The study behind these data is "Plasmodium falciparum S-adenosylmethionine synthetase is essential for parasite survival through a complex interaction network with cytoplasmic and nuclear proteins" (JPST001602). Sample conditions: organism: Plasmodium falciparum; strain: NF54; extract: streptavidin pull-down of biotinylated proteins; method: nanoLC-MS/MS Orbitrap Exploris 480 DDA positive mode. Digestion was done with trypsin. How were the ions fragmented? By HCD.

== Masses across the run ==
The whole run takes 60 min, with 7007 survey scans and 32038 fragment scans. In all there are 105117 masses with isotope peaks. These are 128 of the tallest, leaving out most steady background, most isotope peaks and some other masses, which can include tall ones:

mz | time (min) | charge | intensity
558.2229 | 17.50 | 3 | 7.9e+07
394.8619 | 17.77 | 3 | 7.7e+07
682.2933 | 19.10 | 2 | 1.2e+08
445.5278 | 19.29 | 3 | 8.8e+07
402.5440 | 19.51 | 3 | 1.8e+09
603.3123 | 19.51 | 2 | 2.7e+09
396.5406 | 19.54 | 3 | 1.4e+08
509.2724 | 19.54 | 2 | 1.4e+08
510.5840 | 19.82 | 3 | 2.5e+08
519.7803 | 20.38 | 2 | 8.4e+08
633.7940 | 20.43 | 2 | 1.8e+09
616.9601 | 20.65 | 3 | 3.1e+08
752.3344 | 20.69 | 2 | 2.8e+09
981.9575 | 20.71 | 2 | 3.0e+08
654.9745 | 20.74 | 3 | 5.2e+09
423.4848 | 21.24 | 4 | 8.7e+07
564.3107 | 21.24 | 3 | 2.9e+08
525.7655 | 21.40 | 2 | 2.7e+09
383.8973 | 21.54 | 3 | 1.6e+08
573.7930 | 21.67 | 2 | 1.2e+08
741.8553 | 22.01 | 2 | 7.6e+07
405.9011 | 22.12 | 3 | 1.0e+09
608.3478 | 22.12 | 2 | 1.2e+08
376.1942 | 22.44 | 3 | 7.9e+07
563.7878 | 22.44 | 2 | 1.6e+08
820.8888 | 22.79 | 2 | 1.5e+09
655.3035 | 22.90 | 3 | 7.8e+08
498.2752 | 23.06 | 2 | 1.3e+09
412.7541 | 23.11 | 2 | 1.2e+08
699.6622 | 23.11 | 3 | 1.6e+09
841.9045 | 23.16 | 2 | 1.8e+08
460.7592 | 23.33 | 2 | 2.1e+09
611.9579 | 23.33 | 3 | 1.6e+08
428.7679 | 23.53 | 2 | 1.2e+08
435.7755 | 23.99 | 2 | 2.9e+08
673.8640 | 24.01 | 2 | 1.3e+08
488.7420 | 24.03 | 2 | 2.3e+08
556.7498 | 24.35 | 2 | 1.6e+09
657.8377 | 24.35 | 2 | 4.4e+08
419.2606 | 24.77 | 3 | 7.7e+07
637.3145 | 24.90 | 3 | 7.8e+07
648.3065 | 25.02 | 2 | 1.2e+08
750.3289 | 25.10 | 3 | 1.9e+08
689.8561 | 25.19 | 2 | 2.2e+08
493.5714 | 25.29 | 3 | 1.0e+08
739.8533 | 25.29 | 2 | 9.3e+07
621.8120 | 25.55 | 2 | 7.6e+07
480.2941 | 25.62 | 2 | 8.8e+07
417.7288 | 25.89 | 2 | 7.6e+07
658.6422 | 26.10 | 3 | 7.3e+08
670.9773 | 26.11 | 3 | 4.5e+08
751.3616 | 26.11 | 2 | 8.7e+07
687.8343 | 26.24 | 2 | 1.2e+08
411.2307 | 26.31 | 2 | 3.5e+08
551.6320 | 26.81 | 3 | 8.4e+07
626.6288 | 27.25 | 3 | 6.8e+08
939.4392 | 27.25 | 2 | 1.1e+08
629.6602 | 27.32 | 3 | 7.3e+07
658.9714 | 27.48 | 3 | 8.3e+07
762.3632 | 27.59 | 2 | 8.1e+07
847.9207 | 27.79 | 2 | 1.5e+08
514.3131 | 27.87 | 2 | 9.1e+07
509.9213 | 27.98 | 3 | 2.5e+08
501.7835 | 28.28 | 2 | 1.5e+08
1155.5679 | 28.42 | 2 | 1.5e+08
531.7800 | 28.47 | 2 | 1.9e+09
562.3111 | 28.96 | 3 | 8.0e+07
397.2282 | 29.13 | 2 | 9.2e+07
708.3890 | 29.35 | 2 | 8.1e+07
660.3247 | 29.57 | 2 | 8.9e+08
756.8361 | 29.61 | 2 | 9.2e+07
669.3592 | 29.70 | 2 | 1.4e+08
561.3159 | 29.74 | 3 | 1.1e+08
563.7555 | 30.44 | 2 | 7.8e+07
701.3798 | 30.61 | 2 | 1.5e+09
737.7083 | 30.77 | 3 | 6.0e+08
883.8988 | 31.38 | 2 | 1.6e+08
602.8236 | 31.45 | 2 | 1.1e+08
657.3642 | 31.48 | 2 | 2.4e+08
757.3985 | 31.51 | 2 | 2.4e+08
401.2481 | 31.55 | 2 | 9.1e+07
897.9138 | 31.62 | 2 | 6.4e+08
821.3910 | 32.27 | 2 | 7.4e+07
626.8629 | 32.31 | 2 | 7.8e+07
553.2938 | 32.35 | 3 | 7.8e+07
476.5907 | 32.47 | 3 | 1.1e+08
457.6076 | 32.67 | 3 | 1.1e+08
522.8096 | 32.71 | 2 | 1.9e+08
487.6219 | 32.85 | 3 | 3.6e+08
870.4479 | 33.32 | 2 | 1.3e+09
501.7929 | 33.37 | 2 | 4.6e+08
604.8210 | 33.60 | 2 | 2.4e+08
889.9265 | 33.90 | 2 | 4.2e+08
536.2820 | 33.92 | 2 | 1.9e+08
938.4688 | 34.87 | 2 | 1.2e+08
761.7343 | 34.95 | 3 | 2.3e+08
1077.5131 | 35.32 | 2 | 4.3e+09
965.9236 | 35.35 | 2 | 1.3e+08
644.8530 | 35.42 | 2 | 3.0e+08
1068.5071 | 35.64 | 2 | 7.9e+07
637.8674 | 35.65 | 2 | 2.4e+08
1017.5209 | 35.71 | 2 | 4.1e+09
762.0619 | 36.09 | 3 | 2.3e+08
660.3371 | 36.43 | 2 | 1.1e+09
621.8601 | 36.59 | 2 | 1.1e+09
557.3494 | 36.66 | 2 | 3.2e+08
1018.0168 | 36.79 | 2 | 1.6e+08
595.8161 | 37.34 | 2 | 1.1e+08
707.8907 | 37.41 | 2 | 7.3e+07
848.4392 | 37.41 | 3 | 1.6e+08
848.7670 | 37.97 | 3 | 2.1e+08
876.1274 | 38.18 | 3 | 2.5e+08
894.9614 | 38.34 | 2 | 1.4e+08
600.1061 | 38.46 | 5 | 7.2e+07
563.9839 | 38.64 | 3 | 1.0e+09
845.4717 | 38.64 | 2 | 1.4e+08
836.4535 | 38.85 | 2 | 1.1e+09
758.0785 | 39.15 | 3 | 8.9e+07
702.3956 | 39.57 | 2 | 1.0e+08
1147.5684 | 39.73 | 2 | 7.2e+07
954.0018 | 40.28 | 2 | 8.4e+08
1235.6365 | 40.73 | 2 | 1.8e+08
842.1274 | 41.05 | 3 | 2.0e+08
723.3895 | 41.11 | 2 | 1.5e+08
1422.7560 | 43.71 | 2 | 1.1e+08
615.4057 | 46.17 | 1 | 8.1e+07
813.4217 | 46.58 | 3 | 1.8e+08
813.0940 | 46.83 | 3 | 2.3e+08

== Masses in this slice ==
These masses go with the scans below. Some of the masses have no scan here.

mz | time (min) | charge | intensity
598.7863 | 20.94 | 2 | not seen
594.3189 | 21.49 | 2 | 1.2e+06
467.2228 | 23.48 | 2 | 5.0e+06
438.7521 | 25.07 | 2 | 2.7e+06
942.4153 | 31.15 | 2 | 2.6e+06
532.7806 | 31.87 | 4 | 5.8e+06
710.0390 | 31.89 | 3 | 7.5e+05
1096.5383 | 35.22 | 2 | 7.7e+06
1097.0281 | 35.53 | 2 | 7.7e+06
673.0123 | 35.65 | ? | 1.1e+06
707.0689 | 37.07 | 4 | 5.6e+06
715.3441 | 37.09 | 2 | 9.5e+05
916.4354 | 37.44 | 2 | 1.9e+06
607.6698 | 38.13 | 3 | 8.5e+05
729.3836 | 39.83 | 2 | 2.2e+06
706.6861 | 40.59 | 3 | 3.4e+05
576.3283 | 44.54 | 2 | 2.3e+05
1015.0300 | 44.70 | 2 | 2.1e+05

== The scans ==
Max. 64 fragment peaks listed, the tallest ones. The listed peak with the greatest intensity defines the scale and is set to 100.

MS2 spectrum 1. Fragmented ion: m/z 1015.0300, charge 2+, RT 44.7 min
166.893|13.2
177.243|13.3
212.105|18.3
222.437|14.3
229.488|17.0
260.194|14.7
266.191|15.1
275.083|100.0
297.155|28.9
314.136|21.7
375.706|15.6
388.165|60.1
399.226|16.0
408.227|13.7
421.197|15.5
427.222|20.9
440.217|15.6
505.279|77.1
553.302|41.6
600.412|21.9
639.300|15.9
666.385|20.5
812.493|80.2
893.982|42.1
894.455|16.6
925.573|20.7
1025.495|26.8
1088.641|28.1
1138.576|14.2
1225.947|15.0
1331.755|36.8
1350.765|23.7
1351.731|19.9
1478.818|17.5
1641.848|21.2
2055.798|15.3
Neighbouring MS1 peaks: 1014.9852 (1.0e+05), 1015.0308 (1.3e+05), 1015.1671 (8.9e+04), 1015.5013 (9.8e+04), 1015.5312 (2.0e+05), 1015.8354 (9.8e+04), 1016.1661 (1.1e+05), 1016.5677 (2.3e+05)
Sequence: NC[Carbamidomethyl]IYFSGVYIPDINILK
Assignment confidence: confident, 99%
Assignments: 275.083: b(2), 812.493: y(7), 388.165: b(3), 553.302: int. PDINI, 1331.755: y(12), 1088.641: y(9), 600.412: y(5), 925.573: y(8), 666.385: y(12)++, 1478.818: y(13), 440.217: int. PDIN, 260.194: y(2)

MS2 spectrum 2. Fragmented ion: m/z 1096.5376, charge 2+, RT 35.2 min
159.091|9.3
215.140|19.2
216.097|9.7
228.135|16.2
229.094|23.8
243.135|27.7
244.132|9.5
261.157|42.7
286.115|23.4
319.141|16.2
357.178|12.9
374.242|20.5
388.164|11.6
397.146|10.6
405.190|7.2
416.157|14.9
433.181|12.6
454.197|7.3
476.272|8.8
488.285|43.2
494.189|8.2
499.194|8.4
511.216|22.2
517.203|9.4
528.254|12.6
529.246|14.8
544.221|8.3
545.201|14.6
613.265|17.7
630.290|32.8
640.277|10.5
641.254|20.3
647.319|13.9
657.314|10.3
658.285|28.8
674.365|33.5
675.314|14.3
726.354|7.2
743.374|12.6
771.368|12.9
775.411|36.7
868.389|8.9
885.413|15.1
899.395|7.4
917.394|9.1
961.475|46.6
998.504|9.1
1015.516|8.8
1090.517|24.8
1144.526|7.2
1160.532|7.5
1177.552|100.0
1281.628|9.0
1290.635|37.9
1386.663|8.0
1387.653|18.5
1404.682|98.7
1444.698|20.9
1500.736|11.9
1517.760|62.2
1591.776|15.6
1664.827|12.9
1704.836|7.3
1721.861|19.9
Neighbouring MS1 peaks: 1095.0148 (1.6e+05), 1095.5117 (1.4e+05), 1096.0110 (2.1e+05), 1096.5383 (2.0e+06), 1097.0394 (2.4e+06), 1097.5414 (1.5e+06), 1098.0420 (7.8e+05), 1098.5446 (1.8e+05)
Sequence: LENNGFINLSEGETWNLNK
Assignment confidence: confident, 99%
Assignments: 1177.552: y(10), 1404.682: y(12), 1517.760: y(13), 961.475: y(8), 488.285: y(4), 261.157: y(2), 1290.635: y(11), 775.411: y(6), 674.365: y(5), 658.285: b(6)-NH3, 243.135: b(2), 1090.517: y(9), 229.094: int. NN, 286.115: int. NNG, 511.216: b(5)-NH3, 374.242: y(3), 1721.861: y(15), 215.140: a(2), 1387.653: y(12)-NH3, 319.141: int. NGF, 228.135: int. IN, 885.413: b(8)-NH3, 675.314: b(6), 647.319: a(6), 357.178: b(3), 1664.827: y(14), 771.368: b(7)-NH3, 528.254: int. WNLN, 1500.736: y(13)-NH3, 244.132: y(2)-NH3, 159.091: immonium W, 998.504: b(9)-NH3, 1015.516: b(9), 1386.663: y(12)-H2O, 1160.532: y(10)-NH3, 1704.836: y(15)-NH3, 454.197: b(4)-NH3

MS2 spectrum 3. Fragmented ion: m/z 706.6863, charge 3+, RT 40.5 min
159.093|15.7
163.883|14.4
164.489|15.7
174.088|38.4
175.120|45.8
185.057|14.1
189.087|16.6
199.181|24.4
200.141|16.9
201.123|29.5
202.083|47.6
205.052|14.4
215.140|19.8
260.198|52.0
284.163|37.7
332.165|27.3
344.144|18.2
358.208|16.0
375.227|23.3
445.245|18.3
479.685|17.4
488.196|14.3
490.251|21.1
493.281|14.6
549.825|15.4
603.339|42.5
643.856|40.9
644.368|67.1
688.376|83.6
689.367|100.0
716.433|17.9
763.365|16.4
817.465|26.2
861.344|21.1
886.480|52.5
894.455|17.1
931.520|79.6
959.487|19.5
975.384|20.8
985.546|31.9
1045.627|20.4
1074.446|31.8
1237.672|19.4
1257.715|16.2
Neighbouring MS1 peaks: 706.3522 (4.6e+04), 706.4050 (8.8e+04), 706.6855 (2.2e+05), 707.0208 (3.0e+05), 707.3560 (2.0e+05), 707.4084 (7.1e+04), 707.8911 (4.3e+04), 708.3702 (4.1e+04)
Sequence: NSEETYHNVINTLLDDIK
Assignment confidence: confident, 99%
Assignments: 689.367: y(12)-NH3++, 931.520: y(8), 260.198: y(2), 202.083: b(2), 603.339: y(5), 174.088: a(2), 1074.446: b(9), 817.465: y(7), 375.227: y(3), 490.251: y(4), 861.344: b(7), 975.384: b(8), 215.140: int. TL, 479.685: b(8)-NH3++, 894.455: y(15)++, 1257.715: y(11), 488.196: b(8)++, 185.057: b(2)-NH3

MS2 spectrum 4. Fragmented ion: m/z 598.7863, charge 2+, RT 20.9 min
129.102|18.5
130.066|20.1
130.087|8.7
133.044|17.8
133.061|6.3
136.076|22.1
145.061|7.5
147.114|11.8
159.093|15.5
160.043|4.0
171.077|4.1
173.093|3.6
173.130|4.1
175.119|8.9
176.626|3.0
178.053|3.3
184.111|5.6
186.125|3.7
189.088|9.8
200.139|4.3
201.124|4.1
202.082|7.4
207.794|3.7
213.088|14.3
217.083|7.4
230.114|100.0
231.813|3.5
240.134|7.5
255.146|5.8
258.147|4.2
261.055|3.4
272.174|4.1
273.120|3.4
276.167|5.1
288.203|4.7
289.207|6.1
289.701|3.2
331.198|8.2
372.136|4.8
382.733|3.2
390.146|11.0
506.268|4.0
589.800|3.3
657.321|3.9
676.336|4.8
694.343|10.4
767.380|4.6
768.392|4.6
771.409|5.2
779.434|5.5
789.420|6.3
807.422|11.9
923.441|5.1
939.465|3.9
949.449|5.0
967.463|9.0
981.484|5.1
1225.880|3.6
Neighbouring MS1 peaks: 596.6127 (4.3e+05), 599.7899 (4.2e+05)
Sequence: KEFTSTIC[Carbamidomethyl]PN
Assignment confidence: confident, 99%
Assignments: 230.114: y(2), 133.044: immonium C(cam), 213.088: y(2)-NH3, 807.422: b(7), 390.146: y(3), 694.343: b(6), 967.463: b(8), 240.134: b(2)-H2O, 133.061: y(1), 789.420: b(7)-H2O, 779.434: a(7), 949.449: b(8)-H2O, 676.336: b(6)-H2O, 372.136: y(3)-H2O, 258.147: b(2), 506.268: b(4), 939.465: a(8)

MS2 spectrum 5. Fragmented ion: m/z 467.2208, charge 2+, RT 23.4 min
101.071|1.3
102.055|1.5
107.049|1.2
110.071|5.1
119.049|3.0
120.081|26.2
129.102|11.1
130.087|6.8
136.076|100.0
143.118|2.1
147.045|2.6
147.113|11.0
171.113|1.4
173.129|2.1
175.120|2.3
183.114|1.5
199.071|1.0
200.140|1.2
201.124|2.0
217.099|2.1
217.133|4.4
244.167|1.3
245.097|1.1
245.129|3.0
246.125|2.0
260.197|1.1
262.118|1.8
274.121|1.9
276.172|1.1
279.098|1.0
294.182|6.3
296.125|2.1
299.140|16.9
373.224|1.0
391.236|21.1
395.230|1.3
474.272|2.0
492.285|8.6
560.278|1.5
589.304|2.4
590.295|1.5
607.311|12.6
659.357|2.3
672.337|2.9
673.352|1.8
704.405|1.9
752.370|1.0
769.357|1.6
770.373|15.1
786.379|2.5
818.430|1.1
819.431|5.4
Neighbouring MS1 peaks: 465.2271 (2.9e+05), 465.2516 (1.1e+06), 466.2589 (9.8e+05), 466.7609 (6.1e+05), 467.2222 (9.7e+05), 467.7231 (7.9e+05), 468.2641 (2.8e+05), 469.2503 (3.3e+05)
Sequence: YYDTPFK
Assignment confidence: confident, 99%
Assignments: 136.076: immonium Y, 120.081: immonium F, 391.236: y(3), 299.140: a(2), 770.373: y(6), 607.311: y(5), 129.102: y(1)-H2O, 147.113: y(1), 492.285: y(4), 130.087: y(1)-NH3, 294.182: y(2), 217.133: int. PF-CO, 245.129: int. PF, 589.304: y(5)-H2O, 474.272: y(4)-H2O, 276.172: y(2)-H2O, 373.224: y(3)-H2O, 752.370: y(6)-H2O, 279.098: int. YD

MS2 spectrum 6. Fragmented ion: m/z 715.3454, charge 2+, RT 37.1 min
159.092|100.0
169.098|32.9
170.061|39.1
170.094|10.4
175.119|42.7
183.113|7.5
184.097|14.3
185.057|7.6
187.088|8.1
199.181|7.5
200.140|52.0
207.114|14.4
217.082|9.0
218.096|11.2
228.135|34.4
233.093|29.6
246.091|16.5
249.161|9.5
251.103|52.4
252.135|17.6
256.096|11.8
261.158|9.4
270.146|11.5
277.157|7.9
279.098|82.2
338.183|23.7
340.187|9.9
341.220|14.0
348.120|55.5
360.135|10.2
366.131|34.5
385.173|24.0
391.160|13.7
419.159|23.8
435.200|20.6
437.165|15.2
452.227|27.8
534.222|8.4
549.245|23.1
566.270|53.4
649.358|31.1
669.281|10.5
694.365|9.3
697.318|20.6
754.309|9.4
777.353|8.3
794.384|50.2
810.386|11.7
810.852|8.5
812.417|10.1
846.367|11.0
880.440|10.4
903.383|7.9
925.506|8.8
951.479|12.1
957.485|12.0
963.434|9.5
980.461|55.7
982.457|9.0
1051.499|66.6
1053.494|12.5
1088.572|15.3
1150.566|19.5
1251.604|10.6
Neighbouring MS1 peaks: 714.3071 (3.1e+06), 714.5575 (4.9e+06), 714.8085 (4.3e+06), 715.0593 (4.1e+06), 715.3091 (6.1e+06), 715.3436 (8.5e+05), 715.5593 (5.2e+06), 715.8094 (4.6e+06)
Sequence: NMNLFIFSSDNK
Assignment confidence: fairly confident, 90%
Assignments: 697.318: y(6), 246.091: b(2), 957.485: y(8), 810.386: y(7), 218.096: a(2), 880.440: b(7), 360.135: b(3), 261.158: y(2)
Probably mixed in: NLIYLYPEIYK (2+, m/z 714.90): 228.135: b(2), 341.220: b(3), 649.358: y(5), 812.417: y(6), 925.506: y(7), 1088.572: y(8)

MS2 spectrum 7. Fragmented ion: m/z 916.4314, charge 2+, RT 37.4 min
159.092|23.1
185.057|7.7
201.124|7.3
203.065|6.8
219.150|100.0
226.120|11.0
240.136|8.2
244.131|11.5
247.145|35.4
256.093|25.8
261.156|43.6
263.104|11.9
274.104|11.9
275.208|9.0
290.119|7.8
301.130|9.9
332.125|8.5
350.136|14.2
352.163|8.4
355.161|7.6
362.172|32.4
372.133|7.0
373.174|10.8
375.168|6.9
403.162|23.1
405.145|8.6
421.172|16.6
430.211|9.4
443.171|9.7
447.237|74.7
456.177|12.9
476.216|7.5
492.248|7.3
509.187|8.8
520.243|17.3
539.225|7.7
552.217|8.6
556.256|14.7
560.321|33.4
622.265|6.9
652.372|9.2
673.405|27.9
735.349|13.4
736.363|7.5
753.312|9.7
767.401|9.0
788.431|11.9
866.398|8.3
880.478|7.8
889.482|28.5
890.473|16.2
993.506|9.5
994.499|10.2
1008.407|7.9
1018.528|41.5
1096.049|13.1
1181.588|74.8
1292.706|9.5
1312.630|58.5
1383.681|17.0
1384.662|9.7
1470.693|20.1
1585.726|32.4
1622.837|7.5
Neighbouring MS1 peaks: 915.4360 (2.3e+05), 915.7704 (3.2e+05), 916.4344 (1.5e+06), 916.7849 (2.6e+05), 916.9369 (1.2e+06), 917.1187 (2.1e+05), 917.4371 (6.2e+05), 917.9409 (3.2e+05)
Sequence: VFDSAMYETDLLWNK
Assignment confidence: confident, 99%
Assignments: 219.150: a(2), 1181.588: y(9), 447.237: y(3), 1312.630: y(10), 261.156: y(2), 1018.528: y(8), 247.145: b(2), 560.321: y(4), 362.172: b(3), 1585.726: y(13), 889.482: y(7), 673.405: y(5), 256.093: int. DSA-H2O, 159.092: immonium W, 1470.693: y(12), 520.243: b(5), 421.172: int. FDSA, 350.136: int. FDS, 274.104: int. DSA, 263.104: int. FD, 788.431: y(6), 244.131: y(2)-NH3, 301.130: int. WN, 430.211: y(3)-NH3, 509.187: int. YETD, 405.145: int. DSAM, 332.125: int. FDS-H2O, 290.119: int. SAM, 185.057: int. DS-H2O, 492.248: a(5), 203.065: int. DS
Probably mixed in: NPC[Carbamidomethyl]AIPQDDLSNEGIEIIDYVDKK (3+, m/z 916.12): 275.208: y(2), 372.133: b(3), 443.171: b(4), 556.256: b(5), 652.372: y(5), 767.401: y(6), 880.478: y(7), 1292.706: y(11), 1622.837: y(14)

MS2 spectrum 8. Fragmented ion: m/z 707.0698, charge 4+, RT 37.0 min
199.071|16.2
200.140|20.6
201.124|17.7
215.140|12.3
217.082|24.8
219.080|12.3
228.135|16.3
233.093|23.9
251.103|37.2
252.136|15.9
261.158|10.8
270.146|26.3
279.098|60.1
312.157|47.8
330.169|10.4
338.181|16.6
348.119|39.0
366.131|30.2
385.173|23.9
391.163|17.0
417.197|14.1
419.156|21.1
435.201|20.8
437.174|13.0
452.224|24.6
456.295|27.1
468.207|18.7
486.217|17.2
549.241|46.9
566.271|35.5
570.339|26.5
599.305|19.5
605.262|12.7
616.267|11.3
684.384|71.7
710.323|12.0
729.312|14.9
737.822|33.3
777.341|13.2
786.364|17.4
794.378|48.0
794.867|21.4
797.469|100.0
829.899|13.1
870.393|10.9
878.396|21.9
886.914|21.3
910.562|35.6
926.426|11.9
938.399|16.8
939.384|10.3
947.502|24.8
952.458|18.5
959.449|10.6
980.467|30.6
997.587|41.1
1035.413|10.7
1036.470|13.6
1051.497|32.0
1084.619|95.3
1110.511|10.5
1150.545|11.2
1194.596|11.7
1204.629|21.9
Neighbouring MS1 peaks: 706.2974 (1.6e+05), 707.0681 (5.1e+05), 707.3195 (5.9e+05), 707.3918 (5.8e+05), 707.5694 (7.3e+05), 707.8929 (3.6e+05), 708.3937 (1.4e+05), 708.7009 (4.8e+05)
Sequence: not identified

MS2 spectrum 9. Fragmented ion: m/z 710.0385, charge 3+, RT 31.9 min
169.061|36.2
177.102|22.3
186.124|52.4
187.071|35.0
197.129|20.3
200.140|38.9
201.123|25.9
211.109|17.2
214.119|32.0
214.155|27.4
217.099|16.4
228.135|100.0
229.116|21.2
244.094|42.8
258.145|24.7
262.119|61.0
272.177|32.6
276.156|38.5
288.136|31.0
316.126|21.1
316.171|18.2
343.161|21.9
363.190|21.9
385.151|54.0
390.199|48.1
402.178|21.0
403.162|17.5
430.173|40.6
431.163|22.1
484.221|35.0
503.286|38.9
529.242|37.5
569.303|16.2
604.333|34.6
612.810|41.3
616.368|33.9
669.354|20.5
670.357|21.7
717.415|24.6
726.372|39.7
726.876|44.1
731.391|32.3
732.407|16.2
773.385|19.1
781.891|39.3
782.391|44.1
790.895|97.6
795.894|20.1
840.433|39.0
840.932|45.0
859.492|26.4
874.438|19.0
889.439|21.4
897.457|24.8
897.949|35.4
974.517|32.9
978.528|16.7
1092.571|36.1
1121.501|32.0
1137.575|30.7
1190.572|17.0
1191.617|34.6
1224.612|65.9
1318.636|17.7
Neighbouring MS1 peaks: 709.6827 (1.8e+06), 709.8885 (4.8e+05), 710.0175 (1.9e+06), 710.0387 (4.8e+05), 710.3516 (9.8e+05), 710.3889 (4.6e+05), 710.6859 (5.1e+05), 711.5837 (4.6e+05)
Sequence: QIDILNIQEDYIKEEHK
Assignment confidence: leaning, 75%
Other possibilities: QIDILNIQEDYIKEHEK (doubtful, 15%)
These differ by one swap of neighbours.
Assignments (best match): 214.155: a(2), 670.357: y(5), 773.385: y(12)++, 1318.636: y(10), 1190.572: y(9)
Probably mixed in: INVNNFILQSEK (2+, m/z 709.89): 228.135: b(2), 276.156: y(2), 363.190: y(3), 604.333: y(5), 717.415: y(6), 978.528: y(8), 1092.571: y(9)

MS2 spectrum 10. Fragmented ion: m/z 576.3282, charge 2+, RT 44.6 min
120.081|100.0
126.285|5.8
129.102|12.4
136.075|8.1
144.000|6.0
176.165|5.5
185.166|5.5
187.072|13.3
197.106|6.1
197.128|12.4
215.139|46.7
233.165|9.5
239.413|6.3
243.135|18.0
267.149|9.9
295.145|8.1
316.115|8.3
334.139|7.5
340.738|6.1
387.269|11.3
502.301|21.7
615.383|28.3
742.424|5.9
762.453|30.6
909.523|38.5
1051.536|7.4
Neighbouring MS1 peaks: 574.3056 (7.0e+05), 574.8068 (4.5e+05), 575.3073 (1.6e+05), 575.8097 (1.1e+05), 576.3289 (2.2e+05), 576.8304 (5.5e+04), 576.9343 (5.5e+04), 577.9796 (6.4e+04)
Sequence: EIFFLDVLR
Assignment confidence: confident, 99%
Assignments: 120.081: immonium F, 215.139: a(2), 909.523: y(7), 762.453: y(6), 615.383: y(5), 502.301: y(4), 243.135: b(2), 387.269: y(3), 267.149: int. FF-CO, 295.145: int. FF

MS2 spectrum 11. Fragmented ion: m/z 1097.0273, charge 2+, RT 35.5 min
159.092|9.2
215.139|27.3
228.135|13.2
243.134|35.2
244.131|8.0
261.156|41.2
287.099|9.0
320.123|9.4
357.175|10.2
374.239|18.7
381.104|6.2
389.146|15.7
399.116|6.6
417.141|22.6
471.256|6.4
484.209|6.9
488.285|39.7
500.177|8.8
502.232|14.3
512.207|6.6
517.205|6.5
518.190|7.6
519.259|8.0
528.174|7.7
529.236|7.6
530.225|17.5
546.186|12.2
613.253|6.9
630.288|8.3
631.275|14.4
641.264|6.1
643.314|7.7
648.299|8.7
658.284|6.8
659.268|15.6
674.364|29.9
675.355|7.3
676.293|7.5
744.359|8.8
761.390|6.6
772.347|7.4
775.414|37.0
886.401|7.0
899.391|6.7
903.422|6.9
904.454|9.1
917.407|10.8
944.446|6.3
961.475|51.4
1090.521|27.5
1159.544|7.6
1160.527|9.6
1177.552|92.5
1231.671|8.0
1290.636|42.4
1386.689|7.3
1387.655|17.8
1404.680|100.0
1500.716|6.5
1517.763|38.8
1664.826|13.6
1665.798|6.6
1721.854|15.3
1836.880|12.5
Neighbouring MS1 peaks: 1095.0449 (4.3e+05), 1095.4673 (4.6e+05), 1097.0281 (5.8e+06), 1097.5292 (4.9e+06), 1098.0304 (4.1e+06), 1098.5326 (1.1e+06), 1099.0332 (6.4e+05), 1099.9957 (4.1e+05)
Compared with scan 2, the neutral mass is about 0.98 Da heavier. Recurring here: scan 2's y(8), y(9), y(10), y(11), y(12), y(13), y(14) and y(15). Moved by the same mass: scan 2's b(6) to 676.293.
Sequence: LENN[Deamidated]GFINLSEGETWNLNK
Assignment confidence: confident, 98%
Assignments: 1404.680: y(12), 1177.552: y(10), 961.475: y(8), 1290.636: y(11), 261.156: y(2), 488.285: y(4), 1517.763: y(13), 775.414: y(6), 243.134: b(2), 674.364: y(5), 1090.521: y(9), 215.139: a(2), 374.239: y(3), 1387.655: y(12)-NH3, 659.268: b(6)-NH3, 1721.854: y(15), 1664.826: y(14), 228.135: int. IN, 1836.880: y(16), 357.175: b(3), 1160.527: y(10)-NH3, 320.123: int. N[Deamidated]GF, 159.092: immonium W, 904.454: y(7), 287.099: int. NN[Deamidated]G, 648.299: a(6), 244.131: y(2)-NH3, 1159.544: y(10)-H2O, 676.293: b(6), 772.347: b(7)-NH3, 886.401: b(8)-NH3, 903.422: b(8), 658.284: b(6)-H2O, 471.256: y(4)-NH3, 944.446: y(8)-NH3

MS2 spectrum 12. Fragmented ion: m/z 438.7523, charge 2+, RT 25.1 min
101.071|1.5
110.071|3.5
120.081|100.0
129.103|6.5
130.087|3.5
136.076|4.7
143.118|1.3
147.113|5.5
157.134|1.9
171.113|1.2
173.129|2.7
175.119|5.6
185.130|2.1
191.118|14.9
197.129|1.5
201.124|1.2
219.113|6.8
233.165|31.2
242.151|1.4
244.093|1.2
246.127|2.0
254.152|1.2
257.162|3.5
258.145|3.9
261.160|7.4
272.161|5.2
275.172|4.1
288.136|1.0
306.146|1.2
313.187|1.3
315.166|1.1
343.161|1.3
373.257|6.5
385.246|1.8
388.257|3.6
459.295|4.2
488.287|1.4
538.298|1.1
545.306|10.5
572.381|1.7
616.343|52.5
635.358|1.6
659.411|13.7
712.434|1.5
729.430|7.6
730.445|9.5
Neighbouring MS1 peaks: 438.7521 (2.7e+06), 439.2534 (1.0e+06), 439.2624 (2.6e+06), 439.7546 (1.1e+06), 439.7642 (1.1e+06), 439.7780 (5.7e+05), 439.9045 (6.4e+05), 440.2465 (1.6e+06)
Sequence: FLAGDVVR
Assignment confidence: confident, 99%
Assignments: 120.081: immonium F, 616.343: y(6), 233.165: a(2), 545.306: y(5), 729.430: y(7), 261.160: b(2), 373.257: y(3), 175.119: y(1), 257.162: y(2)-NH3, 185.130: int. LA, 157.134: int. LA-CO, 242.151: int. LAG, 488.287: y(4), 343.161: int. AGDV, 244.093: int. AGD

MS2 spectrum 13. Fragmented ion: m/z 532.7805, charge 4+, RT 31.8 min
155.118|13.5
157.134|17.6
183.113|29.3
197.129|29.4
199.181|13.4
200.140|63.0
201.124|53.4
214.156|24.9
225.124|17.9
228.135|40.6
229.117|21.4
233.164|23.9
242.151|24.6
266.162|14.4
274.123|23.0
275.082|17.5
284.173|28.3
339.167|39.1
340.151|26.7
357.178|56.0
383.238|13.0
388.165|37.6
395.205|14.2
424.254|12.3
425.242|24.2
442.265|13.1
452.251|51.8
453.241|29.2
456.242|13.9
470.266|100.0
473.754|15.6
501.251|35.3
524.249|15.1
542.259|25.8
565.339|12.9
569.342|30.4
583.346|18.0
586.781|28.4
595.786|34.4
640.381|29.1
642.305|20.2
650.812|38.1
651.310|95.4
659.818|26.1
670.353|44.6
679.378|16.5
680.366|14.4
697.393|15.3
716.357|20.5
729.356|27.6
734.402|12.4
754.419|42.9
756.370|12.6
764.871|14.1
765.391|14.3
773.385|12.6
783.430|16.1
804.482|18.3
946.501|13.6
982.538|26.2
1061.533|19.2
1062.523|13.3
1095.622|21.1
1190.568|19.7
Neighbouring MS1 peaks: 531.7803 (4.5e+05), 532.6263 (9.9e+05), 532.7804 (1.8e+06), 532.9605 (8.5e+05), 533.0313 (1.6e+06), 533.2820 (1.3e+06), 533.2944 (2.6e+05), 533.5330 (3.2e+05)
Sequence: QIDILNIQEDYIKEEHK
Assignment confidence: confident, 99%
Assignments: 470.266: b(4), 651.310: y(10)-NH3++, 200.140: int. LN-CO, 357.178: b(3), 201.124: int. ID-CO, 452.251: b(4)-H2O, 670.353: y(5), 228.135: int. LN, 339.167: b(3)-H2O, 650.812: y(10)-H2O++, 595.786: y(9)++, 453.241: b(4)-NH3, 586.781: y(9)-H2O++, 284.173: y(2), 340.151: b(3)-NH3, 659.818: y(10)++, 542.259: y(4), 214.156: a(2), 242.151: b(2), 229.117: int. ID, 716.357: y(11)++, 1190.568: y(9), 1061.533: y(8), 583.346: b(5), 225.124: b(2)-NH3, 679.378: b(6)-H2O, 783.430: y(6), 473.754: y(7)++, 697.393: b(6), 524.249: y(4)-H2O, 266.162: y(2)-H2O, 680.366: b(6)-NH3, 395.205: y(3)-H2O, 764.871: y(12)-NH3++, 946.501: y(7), 442.265: a(4), 565.339: b(5)-H2O, 773.385: y(12)++

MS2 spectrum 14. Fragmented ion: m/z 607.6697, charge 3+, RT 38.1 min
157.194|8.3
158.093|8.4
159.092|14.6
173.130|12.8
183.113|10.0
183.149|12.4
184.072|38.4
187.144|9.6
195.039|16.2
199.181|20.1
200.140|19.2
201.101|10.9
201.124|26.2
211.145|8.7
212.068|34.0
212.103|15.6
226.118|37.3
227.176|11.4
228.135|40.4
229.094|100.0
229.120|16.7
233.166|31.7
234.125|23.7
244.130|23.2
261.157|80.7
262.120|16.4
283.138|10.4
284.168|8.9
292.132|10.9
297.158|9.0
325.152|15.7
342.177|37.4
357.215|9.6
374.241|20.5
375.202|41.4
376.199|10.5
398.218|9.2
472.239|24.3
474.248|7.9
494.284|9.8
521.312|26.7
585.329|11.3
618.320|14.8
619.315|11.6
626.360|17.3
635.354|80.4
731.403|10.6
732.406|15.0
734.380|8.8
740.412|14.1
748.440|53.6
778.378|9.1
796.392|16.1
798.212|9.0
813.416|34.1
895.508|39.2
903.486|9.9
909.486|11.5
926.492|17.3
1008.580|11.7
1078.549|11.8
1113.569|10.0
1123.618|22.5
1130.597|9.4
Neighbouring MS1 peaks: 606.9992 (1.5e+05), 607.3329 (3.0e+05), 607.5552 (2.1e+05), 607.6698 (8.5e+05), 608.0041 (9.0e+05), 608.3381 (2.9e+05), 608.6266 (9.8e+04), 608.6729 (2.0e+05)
Sequence: NNIIDKDIFINFINK
Assignment confidence: confident, 99%
Assignments: 229.094: b(2), 261.157: y(2), 635.354: y(5), 748.440: y(6), 375.202: int. FIN, 228.135: int. NI, 895.508: y(7), 342.177: b(3), 813.416: b(7), 212.068: b(2)-NH3, 521.312: y(4), 201.124: int. ID-CO, 472.239: int. IDKD, 234.125: int. NF-CO, 244.130: y(2)-NH3, 1123.618: y(9), 374.241: y(3), 199.181: int. II-CO, 200.140: int. NI-CO, 626.360: y(10)++, 926.492: b(8), 229.120: int. ID, 262.120: int. NF, 796.392: b(7)-NH3, 325.152: b(3)-NH3, 618.320: y(5)-NH3, 740.412: y(12)++, 1008.580: y(8), 227.176: int. II, 201.101: a(2), 731.403: y(6)-NH3, 357.215: y(3)-NH3

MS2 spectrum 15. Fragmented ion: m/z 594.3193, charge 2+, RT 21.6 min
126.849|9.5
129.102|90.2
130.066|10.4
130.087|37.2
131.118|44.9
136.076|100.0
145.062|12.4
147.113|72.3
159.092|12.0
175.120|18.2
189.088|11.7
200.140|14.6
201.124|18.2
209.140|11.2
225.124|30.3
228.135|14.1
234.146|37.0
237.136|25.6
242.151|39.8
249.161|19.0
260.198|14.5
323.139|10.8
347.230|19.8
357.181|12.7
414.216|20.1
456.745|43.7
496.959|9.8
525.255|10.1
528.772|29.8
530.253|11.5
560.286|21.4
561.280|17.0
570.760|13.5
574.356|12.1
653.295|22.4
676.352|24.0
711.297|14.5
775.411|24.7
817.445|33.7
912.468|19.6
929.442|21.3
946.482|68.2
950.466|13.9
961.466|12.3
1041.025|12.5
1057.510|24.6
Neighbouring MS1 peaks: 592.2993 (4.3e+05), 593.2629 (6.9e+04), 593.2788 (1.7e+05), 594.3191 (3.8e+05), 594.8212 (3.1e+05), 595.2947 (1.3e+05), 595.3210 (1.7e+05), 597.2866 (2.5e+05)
Sequence: LQENENLLSK
Assignment confidence: confident, 99%
Assignments: 129.102: y(1)-H2O, 147.113: y(1), 946.482: y(8), 242.151: b(2), 130.087: y(1)-NH3, 234.146: y(2), 817.445: y(7), 225.124: b(2)-NH3, 528.772: y(9)-H2O++, 1057.510: y(9)-NH3, 347.230: y(3), 711.297: b(6)-NH3, 357.181: int. ENL, 574.356: y(5)

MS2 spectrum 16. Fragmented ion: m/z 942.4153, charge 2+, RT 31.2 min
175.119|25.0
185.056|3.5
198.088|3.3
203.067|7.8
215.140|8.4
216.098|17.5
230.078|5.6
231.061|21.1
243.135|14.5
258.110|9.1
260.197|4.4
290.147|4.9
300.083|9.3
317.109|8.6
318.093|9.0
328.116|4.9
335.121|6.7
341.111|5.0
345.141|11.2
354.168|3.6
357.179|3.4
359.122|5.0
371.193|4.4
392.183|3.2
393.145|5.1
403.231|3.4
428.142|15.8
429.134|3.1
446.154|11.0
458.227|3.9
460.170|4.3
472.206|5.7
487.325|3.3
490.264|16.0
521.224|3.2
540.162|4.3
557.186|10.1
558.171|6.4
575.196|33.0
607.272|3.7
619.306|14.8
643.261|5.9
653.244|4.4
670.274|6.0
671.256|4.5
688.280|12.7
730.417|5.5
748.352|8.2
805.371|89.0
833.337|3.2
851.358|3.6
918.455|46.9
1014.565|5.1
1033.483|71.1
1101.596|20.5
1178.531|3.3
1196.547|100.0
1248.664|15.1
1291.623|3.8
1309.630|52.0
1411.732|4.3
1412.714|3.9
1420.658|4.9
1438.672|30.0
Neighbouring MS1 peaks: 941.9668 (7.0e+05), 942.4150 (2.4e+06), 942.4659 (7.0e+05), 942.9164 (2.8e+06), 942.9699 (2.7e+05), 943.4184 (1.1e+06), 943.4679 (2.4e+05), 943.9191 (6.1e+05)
Sequence: DDSQELYDIGEESLDR
Assignment confidence: confident, 99%
Assignments: 1196.547: y(10), 805.371: y(7), 1033.483: y(9), 1309.630: y(11), 918.455: y(8), 575.196: b(5), 1438.672: y(12), 175.119: y(1), 231.061: b(2), 216.098: int. SQ, 490.264: y(4), 428.142: b(4)-H2O, 619.306: y(5), 243.135: int. EL, 688.280: b(6), 345.141: int. SQE, 446.154: b(4), 557.186: b(5)-H2O, 300.083: b(3)-H2O, 258.110: int. QE, 318.093: b(3), 215.140: int. EL-CO, 748.352: y(6), 203.067: a(2), 558.171: b(5)-NH3, 670.274: b(6)-H2O, 1420.658: y(12)-H2O, 290.147: y(2), 671.256: b(6)-NH3, 371.193: int. QEL, 460.170: int. DSQE, 458.227: int. SQEL, 1291.623: y(11)-H2O, 403.231: y(3), 198.088: int. SQ-H2O, 1178.531: y(10)-H2O, 521.224: int. ELYD, 392.183: int. LYD, 833.337: b(7)-H2O

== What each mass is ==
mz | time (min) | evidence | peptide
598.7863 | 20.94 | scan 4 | KEFTSTIC[Carbamidomethyl]PN
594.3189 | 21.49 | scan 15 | LQENENLLSK
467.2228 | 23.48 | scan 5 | YYDTPFK
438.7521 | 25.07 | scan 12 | FLAGDVVR
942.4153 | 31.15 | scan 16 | DDSQELYDIGEESLDR
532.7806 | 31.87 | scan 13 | QIDILNIQEDYIKEEHK
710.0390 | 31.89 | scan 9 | QIDILNIQEDYIKEEHK (uncertain)
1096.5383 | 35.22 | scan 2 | LENNGFINLSEGETWNLNK
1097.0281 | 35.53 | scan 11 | LENN[Deamidated]GFINLSEGETWNLNK
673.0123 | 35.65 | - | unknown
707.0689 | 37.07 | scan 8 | unknown
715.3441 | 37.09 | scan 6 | NMNLFIFSSDNK
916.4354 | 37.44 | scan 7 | VFDSAMYETDLLWNK
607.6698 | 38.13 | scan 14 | NNIIDKDIFINFINK
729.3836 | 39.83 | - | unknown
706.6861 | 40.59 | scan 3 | NSEETYHNVINTLLDDIK
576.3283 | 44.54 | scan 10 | EIFFLDVLR
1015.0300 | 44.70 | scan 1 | NC[Carbamidomethyl]IYFSGVYIPDINILK